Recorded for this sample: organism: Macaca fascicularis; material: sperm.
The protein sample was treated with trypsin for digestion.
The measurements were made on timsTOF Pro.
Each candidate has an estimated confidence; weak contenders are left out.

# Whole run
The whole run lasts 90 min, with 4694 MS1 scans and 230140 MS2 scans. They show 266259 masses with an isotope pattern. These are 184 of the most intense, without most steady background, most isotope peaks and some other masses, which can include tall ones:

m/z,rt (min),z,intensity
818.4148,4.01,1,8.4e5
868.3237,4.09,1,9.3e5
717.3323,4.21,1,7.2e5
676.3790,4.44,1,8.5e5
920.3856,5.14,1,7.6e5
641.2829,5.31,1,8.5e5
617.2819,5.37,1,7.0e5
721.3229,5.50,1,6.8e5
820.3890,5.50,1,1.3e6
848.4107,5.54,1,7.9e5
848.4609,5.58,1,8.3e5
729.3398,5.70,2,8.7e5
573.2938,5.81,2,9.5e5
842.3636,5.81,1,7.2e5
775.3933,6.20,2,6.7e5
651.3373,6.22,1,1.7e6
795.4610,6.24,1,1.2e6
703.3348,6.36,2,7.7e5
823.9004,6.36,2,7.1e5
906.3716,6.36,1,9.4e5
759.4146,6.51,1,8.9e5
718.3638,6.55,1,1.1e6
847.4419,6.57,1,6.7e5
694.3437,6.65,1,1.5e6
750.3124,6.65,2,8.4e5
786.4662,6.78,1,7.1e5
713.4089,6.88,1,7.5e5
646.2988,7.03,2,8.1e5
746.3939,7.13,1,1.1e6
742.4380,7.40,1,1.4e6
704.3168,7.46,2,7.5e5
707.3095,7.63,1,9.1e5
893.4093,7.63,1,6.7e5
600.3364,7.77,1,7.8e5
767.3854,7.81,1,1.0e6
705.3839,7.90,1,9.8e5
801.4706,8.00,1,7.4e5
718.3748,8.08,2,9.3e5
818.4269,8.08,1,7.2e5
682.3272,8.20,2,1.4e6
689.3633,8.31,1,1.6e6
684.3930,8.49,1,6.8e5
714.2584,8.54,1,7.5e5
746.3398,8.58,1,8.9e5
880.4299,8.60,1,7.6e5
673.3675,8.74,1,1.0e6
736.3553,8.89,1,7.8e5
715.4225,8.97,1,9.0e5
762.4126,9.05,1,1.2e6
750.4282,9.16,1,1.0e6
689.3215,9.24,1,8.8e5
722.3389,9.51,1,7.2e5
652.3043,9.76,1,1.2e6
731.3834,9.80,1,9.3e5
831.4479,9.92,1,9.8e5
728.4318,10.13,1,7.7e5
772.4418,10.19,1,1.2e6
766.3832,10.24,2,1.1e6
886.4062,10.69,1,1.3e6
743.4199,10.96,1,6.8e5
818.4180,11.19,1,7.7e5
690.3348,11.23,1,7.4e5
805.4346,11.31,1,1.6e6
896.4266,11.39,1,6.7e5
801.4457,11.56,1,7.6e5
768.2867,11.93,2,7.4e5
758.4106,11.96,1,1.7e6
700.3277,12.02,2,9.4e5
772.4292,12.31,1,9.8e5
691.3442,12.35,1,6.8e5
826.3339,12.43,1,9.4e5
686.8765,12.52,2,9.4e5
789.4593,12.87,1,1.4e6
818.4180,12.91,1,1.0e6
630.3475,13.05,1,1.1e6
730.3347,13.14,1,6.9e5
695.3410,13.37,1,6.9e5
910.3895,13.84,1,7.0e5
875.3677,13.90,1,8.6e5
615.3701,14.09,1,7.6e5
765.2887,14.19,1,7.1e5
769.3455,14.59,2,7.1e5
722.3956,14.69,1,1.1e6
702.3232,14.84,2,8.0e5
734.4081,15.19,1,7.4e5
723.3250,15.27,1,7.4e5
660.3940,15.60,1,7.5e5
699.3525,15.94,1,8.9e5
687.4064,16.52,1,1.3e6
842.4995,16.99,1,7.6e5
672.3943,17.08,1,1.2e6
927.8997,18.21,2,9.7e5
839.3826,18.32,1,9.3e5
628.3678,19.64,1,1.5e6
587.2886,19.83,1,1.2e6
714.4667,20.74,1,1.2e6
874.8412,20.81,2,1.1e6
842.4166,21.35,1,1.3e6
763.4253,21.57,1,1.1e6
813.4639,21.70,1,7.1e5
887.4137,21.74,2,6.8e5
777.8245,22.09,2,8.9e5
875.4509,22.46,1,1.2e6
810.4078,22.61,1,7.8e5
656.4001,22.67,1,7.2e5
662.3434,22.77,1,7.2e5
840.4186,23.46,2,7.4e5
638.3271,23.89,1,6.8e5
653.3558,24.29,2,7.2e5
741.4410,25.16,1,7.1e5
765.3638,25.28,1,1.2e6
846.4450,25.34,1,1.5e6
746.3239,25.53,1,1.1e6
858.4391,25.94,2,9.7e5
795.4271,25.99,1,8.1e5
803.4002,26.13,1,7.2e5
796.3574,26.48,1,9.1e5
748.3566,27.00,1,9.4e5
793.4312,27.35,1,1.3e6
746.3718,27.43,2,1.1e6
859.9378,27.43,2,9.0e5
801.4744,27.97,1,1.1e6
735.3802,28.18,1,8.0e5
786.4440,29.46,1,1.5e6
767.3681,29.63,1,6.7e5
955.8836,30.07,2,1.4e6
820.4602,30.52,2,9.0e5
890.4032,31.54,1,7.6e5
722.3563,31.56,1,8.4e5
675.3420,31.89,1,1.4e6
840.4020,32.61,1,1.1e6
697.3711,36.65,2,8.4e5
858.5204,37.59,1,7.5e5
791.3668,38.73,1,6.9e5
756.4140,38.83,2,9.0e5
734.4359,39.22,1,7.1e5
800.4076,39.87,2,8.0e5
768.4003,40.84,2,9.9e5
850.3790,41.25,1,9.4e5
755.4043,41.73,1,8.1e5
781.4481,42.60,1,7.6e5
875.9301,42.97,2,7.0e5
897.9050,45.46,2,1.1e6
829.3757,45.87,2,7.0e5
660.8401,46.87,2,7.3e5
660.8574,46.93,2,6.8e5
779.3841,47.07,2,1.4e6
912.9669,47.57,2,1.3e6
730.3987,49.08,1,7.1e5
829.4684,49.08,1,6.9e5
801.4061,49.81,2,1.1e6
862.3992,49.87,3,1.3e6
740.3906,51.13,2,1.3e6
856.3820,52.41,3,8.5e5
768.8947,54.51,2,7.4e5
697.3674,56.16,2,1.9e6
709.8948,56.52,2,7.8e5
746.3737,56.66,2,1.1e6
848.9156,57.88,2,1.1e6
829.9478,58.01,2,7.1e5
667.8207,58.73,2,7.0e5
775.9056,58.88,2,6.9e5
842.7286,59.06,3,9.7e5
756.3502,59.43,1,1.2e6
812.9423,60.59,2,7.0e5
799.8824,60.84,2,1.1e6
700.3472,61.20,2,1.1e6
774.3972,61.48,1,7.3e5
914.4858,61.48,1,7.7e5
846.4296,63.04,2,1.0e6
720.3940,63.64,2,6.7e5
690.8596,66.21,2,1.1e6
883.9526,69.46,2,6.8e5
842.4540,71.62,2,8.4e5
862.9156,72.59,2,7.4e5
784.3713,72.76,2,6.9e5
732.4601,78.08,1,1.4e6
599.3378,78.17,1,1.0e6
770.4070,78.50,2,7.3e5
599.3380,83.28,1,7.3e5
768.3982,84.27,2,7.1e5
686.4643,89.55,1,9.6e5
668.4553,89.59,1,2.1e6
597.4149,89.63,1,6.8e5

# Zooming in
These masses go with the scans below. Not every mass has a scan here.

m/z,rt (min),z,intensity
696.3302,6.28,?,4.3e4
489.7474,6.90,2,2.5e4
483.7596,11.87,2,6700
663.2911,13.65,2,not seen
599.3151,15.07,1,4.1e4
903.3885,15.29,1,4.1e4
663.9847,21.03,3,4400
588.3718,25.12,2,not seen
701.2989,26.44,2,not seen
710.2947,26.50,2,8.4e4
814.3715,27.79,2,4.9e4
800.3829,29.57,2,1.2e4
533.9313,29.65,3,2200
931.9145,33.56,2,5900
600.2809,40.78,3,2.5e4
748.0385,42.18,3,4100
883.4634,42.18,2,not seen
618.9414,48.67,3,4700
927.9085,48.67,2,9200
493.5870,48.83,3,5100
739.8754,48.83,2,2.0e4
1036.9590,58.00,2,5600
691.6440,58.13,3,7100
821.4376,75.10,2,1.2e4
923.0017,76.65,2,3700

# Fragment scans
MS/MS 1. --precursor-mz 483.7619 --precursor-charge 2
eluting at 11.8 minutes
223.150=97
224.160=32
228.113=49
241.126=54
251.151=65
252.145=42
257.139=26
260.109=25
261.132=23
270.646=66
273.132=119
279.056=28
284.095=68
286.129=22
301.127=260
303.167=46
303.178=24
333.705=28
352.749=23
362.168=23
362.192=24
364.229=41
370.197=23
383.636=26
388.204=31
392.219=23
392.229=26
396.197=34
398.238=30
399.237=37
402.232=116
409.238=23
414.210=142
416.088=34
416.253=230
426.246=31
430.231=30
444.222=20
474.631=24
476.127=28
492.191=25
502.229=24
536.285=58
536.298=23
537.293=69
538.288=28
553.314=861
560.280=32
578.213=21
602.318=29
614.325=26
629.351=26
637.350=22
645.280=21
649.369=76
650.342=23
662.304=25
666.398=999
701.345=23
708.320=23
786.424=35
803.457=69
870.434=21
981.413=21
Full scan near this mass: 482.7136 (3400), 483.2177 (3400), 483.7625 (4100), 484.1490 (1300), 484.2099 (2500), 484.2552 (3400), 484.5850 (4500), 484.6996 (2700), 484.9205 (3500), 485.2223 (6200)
Likeliest peptide: YHLHLQR (prob. 90%)
Annotated peaks: HL internal = 251.15, a2 = 273.13, b2 = 301.13, y2 = 303.18, y5^2 = 333.71, LHL internal = 364.23, HLH internal = 388.20, b3-H2O = 396.20, y6^2 = 402.23, b3 = 414.21, y4-NH3 = 536.29, y4 = 553.31, y5-NH3 = 649.37, y5 = 666.40, y6-NH3 = 786.42, y6 = 803.46

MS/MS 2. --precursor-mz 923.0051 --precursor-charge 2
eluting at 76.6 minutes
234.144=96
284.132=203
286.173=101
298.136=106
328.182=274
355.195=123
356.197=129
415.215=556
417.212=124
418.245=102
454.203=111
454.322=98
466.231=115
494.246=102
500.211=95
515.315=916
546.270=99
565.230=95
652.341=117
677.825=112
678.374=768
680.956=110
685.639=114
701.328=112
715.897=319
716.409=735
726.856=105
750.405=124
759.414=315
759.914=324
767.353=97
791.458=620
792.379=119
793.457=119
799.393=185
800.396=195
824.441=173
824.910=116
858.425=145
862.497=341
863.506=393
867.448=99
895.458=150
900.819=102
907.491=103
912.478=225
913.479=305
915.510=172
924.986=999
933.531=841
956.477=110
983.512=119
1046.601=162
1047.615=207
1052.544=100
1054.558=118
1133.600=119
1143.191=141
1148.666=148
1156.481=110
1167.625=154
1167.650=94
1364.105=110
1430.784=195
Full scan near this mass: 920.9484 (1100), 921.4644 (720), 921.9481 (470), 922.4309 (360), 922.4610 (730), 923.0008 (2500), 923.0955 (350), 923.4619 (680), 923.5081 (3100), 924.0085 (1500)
Likeliest peptide: VVESPWTLAALYPALSK (prob. 99%)
Annotated peaks: y2 = 234.14, TLA internal = 286.17, b3 = 328.18, b4 = 415.22, ESPW internal = 500.21, y5 = 515.32, y6 = 678.37, y13^2 = 715.90, y14-H2O^2 = 750.41, y14^2 = 759.41, y14^2 M+1 = 759.91, y7 = 791.46, b7 = 799.39, y8 = 862.50, b8 = 912.48, y9-H2O = 915.51, y9 = 933.53, b9 = 983.51, y10 = 1046.60, b10 = 1054.56, b11 = 1167.65, y13 = 1430.78

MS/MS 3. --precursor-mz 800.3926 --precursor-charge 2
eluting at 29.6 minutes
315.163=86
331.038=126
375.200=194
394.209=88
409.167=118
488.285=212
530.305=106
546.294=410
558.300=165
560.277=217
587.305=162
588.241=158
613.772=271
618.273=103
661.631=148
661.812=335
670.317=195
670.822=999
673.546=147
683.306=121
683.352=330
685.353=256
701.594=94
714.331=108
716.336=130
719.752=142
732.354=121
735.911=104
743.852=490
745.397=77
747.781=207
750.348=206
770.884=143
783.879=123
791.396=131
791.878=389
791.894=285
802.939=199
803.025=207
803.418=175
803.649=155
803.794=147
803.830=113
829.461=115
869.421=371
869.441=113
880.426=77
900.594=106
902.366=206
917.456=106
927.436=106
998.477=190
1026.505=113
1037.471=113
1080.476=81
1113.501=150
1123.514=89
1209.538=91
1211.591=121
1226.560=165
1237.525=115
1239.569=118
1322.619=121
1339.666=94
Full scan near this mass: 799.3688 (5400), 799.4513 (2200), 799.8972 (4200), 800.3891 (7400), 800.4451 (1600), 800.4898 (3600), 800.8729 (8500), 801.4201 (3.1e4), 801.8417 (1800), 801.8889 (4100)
Likeliest peptide: IFINNEWHNAVSR (prob. 99%)
Annotated peaks: FIN internal = 375.20, b4 = 488.29, y5 = 546.29, y11-NH3^2 = 661.81, y11^2 = 670.32, y6 = 683.35, y12^2 = 743.85, precursor-H2O^2 = 791.40, precursor-NH3^2 = 791.89, y7 = 869.44, b7 = 917.46, y8 = 998.48, b8-NH3 = 1037.47, y10-NH3 = 1209.54, a10 = 1211.59, y10 = 1226.56, b10 = 1239.57, y11-NH3 = 1322.62, y11 = 1339.67

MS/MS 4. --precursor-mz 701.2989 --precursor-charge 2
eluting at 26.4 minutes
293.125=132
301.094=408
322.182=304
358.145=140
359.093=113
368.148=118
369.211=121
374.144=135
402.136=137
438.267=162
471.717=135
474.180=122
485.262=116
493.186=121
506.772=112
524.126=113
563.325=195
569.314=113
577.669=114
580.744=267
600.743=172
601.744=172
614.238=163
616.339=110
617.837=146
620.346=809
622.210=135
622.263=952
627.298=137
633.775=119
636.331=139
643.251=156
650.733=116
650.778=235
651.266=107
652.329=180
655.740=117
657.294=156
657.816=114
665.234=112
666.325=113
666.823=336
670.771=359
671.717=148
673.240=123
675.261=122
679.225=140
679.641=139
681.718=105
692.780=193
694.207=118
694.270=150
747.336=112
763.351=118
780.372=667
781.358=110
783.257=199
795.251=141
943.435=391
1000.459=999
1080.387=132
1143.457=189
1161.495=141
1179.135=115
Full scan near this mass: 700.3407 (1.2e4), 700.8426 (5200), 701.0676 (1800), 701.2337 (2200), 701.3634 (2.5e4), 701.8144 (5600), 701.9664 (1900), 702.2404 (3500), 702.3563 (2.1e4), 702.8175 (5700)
Likeliest peptide: TGT[Dehydrated]C[Carbamidomethyl]GYC[Carbamidomethyl]GLQFR (prob. 80%); else T[Dehydrated]GTC[Carbamidomethyl]GYC[Carbamidomethyl]GLQFR (prob. 10%)
The doubt is over which residue is modified.
Annotated peaks for the leading candidate: GT[Dehydrated]C[Carbamidomethyl] internal = 301.09, y2 = 322.18, a4 = 374.14, b4 = 402.14, y4 = 563.33, y9^2 = 580.74, y5 = 620.35, b6 = 622.21, y10^2 = 622.26, y11^2 = 650.78, precursor-NH3^2 = 692.78, y6-NH3 = 763.35, y6 = 780.37, y7 = 943.44, y8 = 1000.46, y9-NH3 = 1143.46

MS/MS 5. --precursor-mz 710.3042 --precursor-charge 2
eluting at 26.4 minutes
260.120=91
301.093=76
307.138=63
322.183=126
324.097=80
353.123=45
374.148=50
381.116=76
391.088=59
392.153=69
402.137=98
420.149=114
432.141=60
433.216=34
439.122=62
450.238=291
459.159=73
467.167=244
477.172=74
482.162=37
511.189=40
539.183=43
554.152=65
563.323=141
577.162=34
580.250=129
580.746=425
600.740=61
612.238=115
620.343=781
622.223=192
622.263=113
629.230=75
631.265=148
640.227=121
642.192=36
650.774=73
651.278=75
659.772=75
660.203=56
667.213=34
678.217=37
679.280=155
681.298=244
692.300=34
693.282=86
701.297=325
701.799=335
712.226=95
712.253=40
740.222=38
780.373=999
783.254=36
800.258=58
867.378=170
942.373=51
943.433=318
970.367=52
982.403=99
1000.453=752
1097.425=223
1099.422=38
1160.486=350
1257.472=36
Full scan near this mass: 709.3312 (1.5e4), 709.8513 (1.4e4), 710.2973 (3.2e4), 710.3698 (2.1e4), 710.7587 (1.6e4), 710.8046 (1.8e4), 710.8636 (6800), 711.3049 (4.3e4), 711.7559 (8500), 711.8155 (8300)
Likeliest peptide: TGTC[Carbamidomethyl]GYC[Carbamidomethyl]GLQFR (prob. 99%)
Annotated peaks: b3 = 260.12, y2 = 322.18, C[Carbamidomethyl]GY internal = 381.12, a4 = 392.15, b4-H2O = 402.14, b4 = 420.15, y3-NH3 = 433.22, y3 = 450.24, b5-H2O = 459.16, b5 = 477.17, TC[Carbamidomethyl]GY internal = 482.16, y4 = 563.32, y9^2 = 580.75, a6 = 612.24, y5 = 620.34, b6-H2O = 622.22, y10-H2O^2 = 622.26, y10^2 = 631.27, b6 = 640.23, y11-H2O^2 = 650.77, y11-H2O^2 M+1 = 651.28, y11^2 = 659.77, precursor-H2O^2 = 701.30, precursor-H2O^2 M+1 = 701.80, y6 = 780.37, b7 = 800.26, a9 = 942.37, y7 = 943.43, b9 = 970.37, y8 = 1000.45, y9 = 1160.49
Likely interfering peptide: YC[Carbamidomethyl]DDWTIC[Carbamidomethyl]C[Carbamidomethyl]K (2+), giving y2 = 307.14, b2 = 324.10, b3 = 439.12, y3 = 467.17, y4 = 580.25, y5 = 681.30, b5 = 740.22, y6 = 867.38, y7 = 982.40, y8 = 1097.43

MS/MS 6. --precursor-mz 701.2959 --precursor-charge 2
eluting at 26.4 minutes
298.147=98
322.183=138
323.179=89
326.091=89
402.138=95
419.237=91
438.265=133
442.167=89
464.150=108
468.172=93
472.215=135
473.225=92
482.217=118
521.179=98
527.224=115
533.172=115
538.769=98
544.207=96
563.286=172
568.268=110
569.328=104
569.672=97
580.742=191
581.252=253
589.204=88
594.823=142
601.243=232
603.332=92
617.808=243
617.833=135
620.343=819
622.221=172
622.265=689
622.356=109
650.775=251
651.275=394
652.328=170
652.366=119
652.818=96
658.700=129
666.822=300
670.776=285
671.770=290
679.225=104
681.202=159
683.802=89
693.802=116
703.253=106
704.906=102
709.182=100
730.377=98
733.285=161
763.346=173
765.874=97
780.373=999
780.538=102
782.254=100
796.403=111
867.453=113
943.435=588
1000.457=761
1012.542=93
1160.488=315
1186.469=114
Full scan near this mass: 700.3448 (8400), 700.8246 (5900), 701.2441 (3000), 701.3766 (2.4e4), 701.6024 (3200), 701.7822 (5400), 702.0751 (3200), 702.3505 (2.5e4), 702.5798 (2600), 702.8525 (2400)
Compared with scan 5, this peptide measures about 18.02 Da lighter. Recurring here: scan 5's y2, y5, y6, y7, y8, y9 and y9^2. Shifted by that mass, divided by the ion's charge: that scan's b4 to 402.14, b6 to 622.22, b7 to 782.25, y10^2 to 622.27, y11^2 to 650.78.
Likeliest peptide: TGT[Dehydrated]C[Carbamidomethyl]GYC[Carbamidomethyl]GLQFR (prob. 80%); else T[Dehydrated]GTC[Carbamidomethyl]GYC[Carbamidomethyl]GLQFR (prob. 5%)
The doubt is over which residue is modified.
Annotated peaks for the leading candidate: y2 = 322.18, b4 = 402.14, y7^2 = 472.22, y9^2 = 580.74, y5 = 620.34, b6 = 622.22, y10^2 = 622.27, y11^2 = 650.78, y11^2 M+1 = 651.28, y6-NH3 = 763.35, y6 = 780.37, b7 = 782.25, y7 = 943.44, y8 = 1000.46, y9 = 1160.49

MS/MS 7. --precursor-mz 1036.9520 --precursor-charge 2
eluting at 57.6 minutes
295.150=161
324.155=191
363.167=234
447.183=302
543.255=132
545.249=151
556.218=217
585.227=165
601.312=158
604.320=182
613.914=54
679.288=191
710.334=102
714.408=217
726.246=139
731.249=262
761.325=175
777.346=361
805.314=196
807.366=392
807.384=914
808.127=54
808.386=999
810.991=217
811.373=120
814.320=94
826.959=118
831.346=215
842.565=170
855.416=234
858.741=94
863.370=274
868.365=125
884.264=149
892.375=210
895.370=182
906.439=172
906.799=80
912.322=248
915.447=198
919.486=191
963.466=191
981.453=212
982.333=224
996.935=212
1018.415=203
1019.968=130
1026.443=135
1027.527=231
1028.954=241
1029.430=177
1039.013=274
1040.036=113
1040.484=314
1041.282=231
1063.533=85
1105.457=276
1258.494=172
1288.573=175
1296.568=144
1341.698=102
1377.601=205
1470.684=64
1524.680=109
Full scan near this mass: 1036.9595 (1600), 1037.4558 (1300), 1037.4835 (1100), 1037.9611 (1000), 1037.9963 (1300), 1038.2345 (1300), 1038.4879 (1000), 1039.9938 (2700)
Likeliest peptide: NTFWEVDGSMVPPDWHR (prob. 90%)
Annotated peaks: y2-NH3 = 295.15, b3 = 363.17, y5 = 710.33, b6 = 777.35, y6 = 807.38, b7 = 892.38, y7 = 906.44, b9-H2O = 1018.42, y11 = 1296.57, y13 = 1524.68

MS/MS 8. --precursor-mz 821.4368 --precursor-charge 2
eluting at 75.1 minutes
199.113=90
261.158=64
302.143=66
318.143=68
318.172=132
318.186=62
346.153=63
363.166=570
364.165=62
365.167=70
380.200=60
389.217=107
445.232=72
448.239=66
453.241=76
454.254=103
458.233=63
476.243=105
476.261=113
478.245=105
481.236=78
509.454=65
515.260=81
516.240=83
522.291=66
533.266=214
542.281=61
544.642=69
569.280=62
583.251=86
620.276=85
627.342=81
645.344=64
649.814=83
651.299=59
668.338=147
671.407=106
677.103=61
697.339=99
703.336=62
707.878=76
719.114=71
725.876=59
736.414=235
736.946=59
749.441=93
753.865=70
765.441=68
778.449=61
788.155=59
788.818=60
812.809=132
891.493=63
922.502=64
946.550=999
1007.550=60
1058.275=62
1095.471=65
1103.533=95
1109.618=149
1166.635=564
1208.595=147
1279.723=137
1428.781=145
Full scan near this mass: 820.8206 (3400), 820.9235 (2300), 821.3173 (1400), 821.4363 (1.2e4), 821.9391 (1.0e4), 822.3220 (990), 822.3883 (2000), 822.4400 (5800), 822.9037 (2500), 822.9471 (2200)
Likeliest peptide: SQFIGYPITLFVEK (prob. 90%)
Annotated peaks: FI internal = 261.16, GYP internal = 318.14, b3 = 363.17, QFI internal = 389.22, b4-H2O = 458.23, b4 = 476.24, b5-H2O = 515.26, b5-NH3 = 516.24, y4 = 522.29, b5 = 533.27, PITLFV internal = 671.41, y6 = 736.41, y8 = 946.55, y9 = 1109.62, y10 = 1166.64, y11 = 1279.72

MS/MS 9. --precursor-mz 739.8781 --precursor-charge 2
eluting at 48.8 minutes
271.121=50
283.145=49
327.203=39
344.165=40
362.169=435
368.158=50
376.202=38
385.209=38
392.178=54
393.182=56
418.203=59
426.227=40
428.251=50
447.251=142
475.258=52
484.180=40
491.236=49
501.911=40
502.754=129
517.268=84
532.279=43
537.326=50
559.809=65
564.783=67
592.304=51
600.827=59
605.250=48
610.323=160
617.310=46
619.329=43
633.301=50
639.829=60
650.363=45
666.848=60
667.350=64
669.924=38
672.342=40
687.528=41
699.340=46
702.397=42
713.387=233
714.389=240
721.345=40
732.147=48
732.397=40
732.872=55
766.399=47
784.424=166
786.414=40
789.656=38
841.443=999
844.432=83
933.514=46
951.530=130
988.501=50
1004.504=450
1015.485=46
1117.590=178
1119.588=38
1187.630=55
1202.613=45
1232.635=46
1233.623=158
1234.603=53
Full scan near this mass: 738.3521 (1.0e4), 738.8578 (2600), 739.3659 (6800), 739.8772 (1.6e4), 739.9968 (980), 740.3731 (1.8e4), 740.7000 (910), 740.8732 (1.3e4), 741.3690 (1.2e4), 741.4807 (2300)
Likeliest peptide: FVDLYGAQT[Dehydrated]IVDR (prob. 50%); else FVDLYGAQTIVD[Dehydrated]R (prob. 35%); else anything else (prob. 15%)
The doubt is over which residue is modified.
Annotated peaks for the leading candidate: b3-H2O = 344.17, b3 = 362.17, DLY internal = 392.18, b4 = 475.26, y9^2 = 502.75, y6 = 713.39, y7-H2O = 766.40, y7 = 784.42, y8 = 841.44, y9 = 1004.50, y10 = 1117.59, y11 = 1232.64

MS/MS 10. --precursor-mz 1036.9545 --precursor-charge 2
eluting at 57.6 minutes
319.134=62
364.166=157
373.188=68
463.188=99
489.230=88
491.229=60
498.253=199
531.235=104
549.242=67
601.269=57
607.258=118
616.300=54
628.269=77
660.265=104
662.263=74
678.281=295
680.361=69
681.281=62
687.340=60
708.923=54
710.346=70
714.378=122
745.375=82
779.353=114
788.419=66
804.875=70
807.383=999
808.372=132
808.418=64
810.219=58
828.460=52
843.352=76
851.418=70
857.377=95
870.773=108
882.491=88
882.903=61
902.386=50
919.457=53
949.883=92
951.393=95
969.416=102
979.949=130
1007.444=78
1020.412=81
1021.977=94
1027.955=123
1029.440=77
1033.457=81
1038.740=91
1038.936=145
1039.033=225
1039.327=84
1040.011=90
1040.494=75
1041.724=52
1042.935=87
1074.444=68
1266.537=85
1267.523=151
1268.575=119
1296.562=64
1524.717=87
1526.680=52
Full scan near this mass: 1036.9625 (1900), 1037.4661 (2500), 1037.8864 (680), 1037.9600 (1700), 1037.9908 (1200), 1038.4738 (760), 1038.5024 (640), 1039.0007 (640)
Likeliest peptide: NTFWEVDGSMVPPDWHR (prob. 90%)
Annotated peaks: y3 = 498.25, b4-H2O = 531.24, b4 = 549.24, b5-H2O = 660.27, b5 = 678.28, y6 = 807.38, y16^2 = 979.95, precursor-H2O^2 = 1027.96, b11 = 1266.54, y11 = 1296.56

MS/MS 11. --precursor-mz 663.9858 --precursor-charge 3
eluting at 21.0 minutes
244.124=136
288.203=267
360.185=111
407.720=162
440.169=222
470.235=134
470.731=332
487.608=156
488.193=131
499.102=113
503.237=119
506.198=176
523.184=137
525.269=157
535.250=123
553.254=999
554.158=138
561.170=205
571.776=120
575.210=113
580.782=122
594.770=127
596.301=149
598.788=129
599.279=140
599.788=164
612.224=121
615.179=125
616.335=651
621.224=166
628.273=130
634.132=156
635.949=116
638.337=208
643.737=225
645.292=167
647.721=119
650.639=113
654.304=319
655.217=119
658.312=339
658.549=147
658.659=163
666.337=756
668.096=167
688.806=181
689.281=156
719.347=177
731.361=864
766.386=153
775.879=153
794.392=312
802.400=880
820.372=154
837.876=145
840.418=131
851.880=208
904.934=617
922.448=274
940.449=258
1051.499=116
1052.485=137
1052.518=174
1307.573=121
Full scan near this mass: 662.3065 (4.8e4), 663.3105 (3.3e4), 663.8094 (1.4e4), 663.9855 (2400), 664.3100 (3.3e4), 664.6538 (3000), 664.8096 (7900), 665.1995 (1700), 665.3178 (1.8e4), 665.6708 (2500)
Likeliest peptide: no reliable match

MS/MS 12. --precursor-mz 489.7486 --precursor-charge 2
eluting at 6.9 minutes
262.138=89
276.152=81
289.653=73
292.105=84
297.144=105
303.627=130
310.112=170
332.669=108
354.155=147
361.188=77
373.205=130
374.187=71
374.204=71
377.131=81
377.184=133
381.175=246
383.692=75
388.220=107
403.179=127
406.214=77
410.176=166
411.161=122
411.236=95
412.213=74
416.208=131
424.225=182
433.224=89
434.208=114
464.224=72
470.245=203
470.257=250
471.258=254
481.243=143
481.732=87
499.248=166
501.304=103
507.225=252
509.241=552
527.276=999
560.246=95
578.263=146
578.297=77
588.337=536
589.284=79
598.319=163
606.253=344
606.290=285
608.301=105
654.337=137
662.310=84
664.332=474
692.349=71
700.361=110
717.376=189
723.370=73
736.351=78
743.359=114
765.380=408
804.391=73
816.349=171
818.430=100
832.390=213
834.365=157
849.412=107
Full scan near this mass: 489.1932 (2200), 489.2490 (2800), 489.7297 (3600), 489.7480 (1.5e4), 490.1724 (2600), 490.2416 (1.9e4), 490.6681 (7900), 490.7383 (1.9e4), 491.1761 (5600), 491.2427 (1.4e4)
Likeliest peptide: GGVTHGPPEK (prob. 99%)
Annotated peaks: y2 = 276.15, y6^2 = 332.67, y3 = 373.21, y7-H2O^2 = 374.19, GPPE internal = 381.18, b5-H2O = 434.21, y4 = 470.26, a6 = 481.24, b6 = 509.24, y5 = 527.28, a7 = 578.30, b7 = 606.29, y6 = 664.33, y7 = 765.38, a9 = 804.39, b9 = 832.39

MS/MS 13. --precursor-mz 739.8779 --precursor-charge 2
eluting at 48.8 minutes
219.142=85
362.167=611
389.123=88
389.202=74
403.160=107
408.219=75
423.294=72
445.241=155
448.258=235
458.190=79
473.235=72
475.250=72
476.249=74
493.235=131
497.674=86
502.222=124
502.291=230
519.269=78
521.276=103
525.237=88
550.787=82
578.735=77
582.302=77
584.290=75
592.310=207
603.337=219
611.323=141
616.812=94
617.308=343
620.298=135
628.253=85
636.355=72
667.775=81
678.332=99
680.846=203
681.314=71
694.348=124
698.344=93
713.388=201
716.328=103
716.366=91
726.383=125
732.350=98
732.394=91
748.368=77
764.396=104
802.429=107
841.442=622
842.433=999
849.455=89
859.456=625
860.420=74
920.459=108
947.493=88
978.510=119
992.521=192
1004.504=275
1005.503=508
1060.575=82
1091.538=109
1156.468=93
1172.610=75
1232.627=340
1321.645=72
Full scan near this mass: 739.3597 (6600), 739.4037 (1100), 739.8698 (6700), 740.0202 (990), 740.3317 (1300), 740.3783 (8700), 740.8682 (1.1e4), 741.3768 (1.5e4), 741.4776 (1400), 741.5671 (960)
Likeliest peptide: no reliable match

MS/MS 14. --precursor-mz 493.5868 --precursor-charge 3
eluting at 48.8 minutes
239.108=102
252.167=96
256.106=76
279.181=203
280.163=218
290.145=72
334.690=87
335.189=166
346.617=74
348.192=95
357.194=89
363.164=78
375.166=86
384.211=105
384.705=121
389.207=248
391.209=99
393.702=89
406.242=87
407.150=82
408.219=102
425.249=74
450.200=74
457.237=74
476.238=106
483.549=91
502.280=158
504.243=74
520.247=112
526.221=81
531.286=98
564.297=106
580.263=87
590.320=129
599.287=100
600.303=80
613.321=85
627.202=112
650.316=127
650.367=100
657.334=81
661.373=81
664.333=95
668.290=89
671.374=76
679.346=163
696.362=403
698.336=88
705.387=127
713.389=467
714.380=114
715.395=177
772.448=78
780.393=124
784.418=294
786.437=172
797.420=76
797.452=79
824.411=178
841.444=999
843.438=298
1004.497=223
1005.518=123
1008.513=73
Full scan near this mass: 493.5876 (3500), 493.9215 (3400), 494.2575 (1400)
Likeliest peptide: FVDLYGAQT[Dehydrated]IVDR (prob. 85%); else anything else (prob. 15%)
Annotated peaks: y2 = 290.15, y6-H2O^2 = 348.19, y6^2 = 357.19, y3 = 389.21, b4-H2O = 457.24, y12-H2O^2 = 657.33, y6-NH3 = 696.36, y6 = 713.39, y7 = 784.42, y8-NH3 = 824.41, y8 = 841.44, y9 = 1004.50

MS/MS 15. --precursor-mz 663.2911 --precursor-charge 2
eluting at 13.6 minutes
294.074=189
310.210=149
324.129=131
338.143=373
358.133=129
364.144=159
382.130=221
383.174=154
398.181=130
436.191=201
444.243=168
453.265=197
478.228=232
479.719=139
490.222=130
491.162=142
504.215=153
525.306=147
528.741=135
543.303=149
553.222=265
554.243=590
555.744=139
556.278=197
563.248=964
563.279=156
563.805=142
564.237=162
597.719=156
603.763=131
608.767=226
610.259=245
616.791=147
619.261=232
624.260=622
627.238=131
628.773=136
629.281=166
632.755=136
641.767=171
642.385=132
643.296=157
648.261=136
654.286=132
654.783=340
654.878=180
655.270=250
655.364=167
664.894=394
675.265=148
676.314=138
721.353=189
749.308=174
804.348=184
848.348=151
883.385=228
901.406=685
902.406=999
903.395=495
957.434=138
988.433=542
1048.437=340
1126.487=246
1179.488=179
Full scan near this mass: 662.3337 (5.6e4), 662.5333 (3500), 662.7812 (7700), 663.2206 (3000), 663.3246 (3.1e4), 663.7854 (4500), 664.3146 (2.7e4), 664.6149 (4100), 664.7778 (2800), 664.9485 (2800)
Likeliest peptide: AEHSPYYEAMK (prob. 99%)
Annotated peaks: b3 = 338.14, YEA internal = 364.14, y4 = 478.23, b5-H2O = 504.22, PYYE internal = 553.22, y9-H2O^2 = 554.24, y9^2 = 563.25, y10-NH3^2 = 619.26, y5-NH3 = 624.26, precursor-H2O^2 = 654.29, precursor-NH3^2 = 654.78, y6 = 804.35, b7 = 848.35, y7-H2O = 883.39, y7 = 901.41, y8 = 988.43, b9 = 1048.44

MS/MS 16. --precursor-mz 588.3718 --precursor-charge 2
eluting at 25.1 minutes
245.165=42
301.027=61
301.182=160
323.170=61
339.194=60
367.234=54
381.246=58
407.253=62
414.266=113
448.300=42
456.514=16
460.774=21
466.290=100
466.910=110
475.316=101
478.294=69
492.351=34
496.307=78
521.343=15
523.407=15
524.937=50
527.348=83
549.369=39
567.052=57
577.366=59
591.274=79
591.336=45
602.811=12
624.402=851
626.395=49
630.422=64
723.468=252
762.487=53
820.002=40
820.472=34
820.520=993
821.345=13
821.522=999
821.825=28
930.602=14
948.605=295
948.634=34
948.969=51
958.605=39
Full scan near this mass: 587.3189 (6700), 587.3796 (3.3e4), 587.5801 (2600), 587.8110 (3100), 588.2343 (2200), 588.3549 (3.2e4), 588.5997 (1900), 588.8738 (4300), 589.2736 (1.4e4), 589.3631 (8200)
Likeliest peptide: NLKPVPLIGPK (prob. 99%)
Annotated peaks: y3 = 301.18, b3-NH3 = 339.19, PLIG internal = 381.25, y4 = 414.27, PLIGP internal = 478.29, y5 = 527.35, PVPLIG internal = 577.37, y6 = 624.40, y7 = 723.47, b7 = 762.49, y8 = 820.52, y8 M+1 = 821.52, y9 = 948.61

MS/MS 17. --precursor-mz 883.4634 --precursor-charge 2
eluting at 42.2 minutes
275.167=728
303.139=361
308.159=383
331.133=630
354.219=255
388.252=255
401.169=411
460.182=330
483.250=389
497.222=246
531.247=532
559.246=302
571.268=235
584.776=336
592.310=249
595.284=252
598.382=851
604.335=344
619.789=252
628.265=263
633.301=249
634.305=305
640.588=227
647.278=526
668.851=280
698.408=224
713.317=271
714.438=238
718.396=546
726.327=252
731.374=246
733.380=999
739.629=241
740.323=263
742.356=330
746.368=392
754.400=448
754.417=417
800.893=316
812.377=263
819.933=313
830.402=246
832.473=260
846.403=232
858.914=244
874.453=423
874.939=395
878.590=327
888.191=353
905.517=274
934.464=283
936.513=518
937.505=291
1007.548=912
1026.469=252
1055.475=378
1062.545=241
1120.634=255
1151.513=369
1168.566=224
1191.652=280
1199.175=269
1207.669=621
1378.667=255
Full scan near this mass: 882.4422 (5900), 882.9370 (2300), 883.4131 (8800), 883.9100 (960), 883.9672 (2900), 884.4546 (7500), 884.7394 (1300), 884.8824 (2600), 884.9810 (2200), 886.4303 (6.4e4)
Likeliest peptide: GAMAVESLASHNPLIQK (prob. 99%)
Annotated peaks: y2 = 275.17, b4 = 331.13, y3 = 388.25, b6 = 559.25, b12^2 = 584.78, y5 = 598.38, y11^2 = 604.34, b7-H2O = 628.27, b13^2 = 633.30, y12^2 = 668.85, y13^2 = 718.40, b15^2 = 746.37, b9-H2O = 812.38, b9 = 830.40, y7-NH3 = 832.47, precursor-H2O^2 = 874.45, precursor-NH3^2 = 874.94, y8 = 936.51, y9 = 1007.55, y10 = 1120.63, b12-NH3 = 1151.51, y11 = 1207.67, b14 = 1378.67

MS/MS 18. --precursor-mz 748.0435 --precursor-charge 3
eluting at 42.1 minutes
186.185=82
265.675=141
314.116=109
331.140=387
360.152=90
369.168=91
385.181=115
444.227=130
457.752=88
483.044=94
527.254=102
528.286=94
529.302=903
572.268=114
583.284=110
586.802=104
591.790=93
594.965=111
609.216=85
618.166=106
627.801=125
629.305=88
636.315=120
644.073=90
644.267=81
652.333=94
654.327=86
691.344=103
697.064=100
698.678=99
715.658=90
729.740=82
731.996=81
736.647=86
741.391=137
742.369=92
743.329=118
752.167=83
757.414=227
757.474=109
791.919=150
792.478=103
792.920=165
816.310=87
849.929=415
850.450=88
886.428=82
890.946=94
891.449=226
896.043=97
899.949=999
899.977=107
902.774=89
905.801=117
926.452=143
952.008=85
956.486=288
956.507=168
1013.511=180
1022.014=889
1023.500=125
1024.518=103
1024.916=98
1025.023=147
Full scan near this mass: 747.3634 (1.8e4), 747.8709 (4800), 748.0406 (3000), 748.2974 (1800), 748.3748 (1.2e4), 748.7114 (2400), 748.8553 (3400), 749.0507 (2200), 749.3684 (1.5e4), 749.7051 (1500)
Likeliest peptide: AQMITDTPITQEGVLDPERK (prob. 90%)
Annotated peaks: b3-NH3 = 314.12, b3 = 331.14, b4 = 444.23, b5-H2O = 527.25, y4 = 529.30, y11^2 = 636.32, y13^2 = 741.39, precursor-NH3^3 = 742.37, b7-H2O = 743.33, y6 = 757.41, y14^2 = 791.92, y16-H2O^2 = 890.95, y16-NH3^2 = 891.45, y16^2 = 899.95, y17^2 = 956.51, y18-NH3^2 = 1013.51, y18^2 = 1022.01, y9-H2O = 1024.52

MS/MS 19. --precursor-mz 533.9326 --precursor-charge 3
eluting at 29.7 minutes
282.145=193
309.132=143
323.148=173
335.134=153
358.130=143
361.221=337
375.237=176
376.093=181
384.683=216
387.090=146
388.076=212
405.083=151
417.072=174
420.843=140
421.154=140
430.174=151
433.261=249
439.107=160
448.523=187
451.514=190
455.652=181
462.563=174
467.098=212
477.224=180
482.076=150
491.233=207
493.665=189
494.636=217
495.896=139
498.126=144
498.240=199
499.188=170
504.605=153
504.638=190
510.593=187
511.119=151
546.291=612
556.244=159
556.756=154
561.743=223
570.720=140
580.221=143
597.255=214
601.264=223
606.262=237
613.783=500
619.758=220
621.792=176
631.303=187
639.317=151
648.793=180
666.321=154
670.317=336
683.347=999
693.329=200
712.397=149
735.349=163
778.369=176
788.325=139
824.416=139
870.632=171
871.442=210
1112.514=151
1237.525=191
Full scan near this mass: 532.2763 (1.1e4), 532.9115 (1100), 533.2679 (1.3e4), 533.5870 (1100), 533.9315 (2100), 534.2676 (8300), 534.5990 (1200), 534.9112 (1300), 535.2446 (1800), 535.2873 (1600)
The same neutral mass as scan 3, in a different charge state and at about the same time. The peaks in common include scan 3's y5, y6 and y11^2.
Likeliest peptide: IFINNEWHNAVSR (prob. 99%)
Annotated peaks: NNE internal = 358.13, y5 = 546.29, y9^2 = 556.76, y10^2 = 613.78, y6-NH3 = 666.32, y11^2 = 670.32, y6 = 683.35, y12-NH3^2 = 735.35, y9 = 1112.51

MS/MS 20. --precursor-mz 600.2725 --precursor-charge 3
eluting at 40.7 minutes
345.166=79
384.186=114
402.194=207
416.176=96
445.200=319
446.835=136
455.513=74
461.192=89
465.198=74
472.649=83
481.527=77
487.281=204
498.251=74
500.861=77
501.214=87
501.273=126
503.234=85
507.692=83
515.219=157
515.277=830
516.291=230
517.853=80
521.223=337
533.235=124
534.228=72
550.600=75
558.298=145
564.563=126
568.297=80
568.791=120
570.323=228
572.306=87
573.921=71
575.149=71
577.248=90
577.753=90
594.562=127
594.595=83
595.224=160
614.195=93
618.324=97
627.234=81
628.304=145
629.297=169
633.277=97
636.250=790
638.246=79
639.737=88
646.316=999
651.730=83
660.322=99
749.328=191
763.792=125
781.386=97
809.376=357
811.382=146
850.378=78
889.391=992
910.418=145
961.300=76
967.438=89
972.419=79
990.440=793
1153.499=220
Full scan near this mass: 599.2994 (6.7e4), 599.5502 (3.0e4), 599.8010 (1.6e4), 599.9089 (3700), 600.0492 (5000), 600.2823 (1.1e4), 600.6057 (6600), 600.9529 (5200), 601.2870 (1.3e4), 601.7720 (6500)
Likeliest peptide: KGTDIMYTGT[Dehydrated]LDC[Carbamidomethyl]WR (prob. 85%); else anything else (prob. 15%)
Annotated peaks: b4-H2O = 384.19, b4 = 402.19, y7^2 = 445.20, a5 = 487.28, b5-NH3 = 498.25, b5 = 515.28, y3 = 521.22, y9^2 = 577.25, y9^2 M+1 = 577.75, precursor-NH3^3 = 594.60, a6 = 618.32, b6-H2O = 628.30, b6-NH3 = 629.30, y4 = 636.25, b6 = 646.32, y5 = 749.33, a7 = 781.39, b7 = 809.38, y7 = 889.39, b8 = 910.42, b9 = 967.44, y8-H2O = 972.42, y8 = 990.44, y9 = 1153.50

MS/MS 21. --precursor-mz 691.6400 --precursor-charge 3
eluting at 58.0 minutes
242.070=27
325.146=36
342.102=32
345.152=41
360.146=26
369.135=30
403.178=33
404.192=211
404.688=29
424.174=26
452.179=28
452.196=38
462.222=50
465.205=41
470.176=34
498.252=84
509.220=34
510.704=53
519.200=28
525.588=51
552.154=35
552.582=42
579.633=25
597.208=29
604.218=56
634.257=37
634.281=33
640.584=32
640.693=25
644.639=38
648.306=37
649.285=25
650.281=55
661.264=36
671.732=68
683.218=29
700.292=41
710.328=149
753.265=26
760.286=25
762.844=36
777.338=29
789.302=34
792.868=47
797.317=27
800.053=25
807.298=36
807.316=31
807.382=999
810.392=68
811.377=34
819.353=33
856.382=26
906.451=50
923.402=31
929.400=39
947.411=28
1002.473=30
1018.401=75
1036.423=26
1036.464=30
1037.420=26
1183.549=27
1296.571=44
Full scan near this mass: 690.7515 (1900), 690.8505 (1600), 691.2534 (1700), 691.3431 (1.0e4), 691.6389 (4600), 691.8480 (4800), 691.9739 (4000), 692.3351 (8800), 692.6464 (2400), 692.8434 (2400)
The same neutral mass as scan 10, in a different charge state and at about the same time. Shared peaks include scan 10's y3, y6 and y11.
Likeliest peptide: NTFWEVDGSMVPPDWHR (prob. 90%)
Annotated peaks: b3-H2O = 345.15, y6^2 = 404.19, y3 = 498.25, b5-NH3 = 661.26, y5 = 710.33, y13^2 = 762.84, b6 = 777.34, y6 = 807.38, y7 = 906.45, y15^2 = 929.40, b9-H2O = 1018.40, b9 = 1036.42, b9 M+1 = 1037.42, y11 = 1296.57

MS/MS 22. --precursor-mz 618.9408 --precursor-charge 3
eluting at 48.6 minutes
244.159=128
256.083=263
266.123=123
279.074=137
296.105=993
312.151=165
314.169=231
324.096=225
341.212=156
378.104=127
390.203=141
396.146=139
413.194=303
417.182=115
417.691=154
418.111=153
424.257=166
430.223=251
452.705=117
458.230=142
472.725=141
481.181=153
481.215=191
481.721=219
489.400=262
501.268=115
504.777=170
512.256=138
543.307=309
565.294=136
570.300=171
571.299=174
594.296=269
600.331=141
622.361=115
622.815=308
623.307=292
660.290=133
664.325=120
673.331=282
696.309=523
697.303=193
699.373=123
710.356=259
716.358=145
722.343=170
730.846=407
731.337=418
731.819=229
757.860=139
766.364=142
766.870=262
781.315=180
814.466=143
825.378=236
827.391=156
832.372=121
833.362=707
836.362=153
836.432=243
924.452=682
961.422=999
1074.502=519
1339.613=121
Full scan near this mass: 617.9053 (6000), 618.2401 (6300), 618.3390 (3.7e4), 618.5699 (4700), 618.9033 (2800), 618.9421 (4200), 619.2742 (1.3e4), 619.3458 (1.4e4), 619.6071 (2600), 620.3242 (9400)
Likeliest peptide: C[Carbamidomethyl]YADTGLLGAHFVC[Carbamidomethyl]DR (prob. 99%)
Annotated peaks: y4-H2O^2 = 266.12, a2 = 296.11, b2 = 324.10, y6^2 = 417.18, y7^2 = 452.71, y8^2 = 481.22, y8^2 M+1 = 481.72, y10^2 = 594.30, y11^2 = 622.82, y12-H2O^2 = 664.33, y12^2 = 673.33, y5 = 696.31, y13-NH3^2 = 722.34, y13^2 = 730.85, y14-NH3^2 = 757.86, y14^2 = 766.36, y14^2 M+1 = 766.87, b7 = 781.32, y6 = 833.36, y8 = 961.42, y9 = 1074.50

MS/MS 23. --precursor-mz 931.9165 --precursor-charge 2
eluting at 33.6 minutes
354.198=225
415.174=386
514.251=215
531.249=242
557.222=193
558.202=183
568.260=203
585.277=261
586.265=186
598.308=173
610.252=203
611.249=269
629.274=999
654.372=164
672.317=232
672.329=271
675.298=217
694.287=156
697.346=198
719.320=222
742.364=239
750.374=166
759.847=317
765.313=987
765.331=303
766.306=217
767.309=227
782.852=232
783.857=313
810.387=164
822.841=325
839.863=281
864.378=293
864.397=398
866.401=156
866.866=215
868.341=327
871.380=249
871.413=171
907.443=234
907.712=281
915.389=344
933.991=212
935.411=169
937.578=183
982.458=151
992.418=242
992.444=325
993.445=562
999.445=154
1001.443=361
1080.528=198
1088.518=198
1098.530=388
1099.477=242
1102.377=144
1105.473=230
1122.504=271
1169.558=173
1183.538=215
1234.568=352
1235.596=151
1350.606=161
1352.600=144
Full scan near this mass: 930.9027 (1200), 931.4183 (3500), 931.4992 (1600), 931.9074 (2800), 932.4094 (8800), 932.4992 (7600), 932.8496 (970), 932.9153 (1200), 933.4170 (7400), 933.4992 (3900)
Likeliest peptide: LADDVDLEQVANETHGH (prob. 99%)
Annotated peaks: b4 = 415.17, b5 = 514.25, b6 = 629.27, y12^2 = 675.30, y6 = 694.29, b7 = 742.36, y7 = 765.33, y15^2 = 839.86, y8 = 864.40, y16-NH3^2 = 866.87, b8 = 871.41, y9 = 992.44, b9 = 999.45, b10-H2O = 1080.53, b10 = 1098.53, b11 = 1169.56, y11 = 1234.57

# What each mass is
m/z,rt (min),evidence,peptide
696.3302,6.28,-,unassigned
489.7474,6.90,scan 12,GGVTHGPPEK
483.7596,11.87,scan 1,YHLHLQR
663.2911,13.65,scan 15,AEHSPYYEAMK
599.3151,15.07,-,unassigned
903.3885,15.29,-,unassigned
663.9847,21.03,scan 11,unassigned
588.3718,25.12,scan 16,NLKPVPLIGPK
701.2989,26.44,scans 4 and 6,TGT[Dehydrated]C[Carbamidomethyl]GYC[Carbamidomethyl]GLQFR (site uncertain)
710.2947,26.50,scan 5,TGTC[Carbamidomethyl]GYC[Carbamidomethyl]GLQFR
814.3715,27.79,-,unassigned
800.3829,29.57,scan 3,IFINNEWHNAVSR
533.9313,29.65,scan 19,IFINNEWHNAVSR
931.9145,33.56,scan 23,LADDVDLEQVANETHGH
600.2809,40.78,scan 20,KGTDIMYTGT[Dehydrated]LDC[Carbamidomethyl]WR
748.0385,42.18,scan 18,AQMITDTPITQEGVLDPERK
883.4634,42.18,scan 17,GAMAVESLASHNPLIQK
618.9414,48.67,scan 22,C[Carbamidomethyl]YADTGLLGAHFVC[Carbamidomethyl]DR
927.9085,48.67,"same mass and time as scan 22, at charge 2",C[Carbamidomethyl]YADTGLLGAHFVC[Carbamidomethyl]DR
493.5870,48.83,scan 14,FVDLYGAQT[Dehydrated]IVDR
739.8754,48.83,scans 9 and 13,FVDLYGAQT[Dehydrated]IVDR (site uncertain)
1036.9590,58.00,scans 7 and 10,NTFWEVDGSMVPPDWHR
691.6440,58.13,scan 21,NTFWEVDGSMVPPDWHR
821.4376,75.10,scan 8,SQFIGYPITLFVEK
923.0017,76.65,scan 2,VVESPWTLAALYPALSK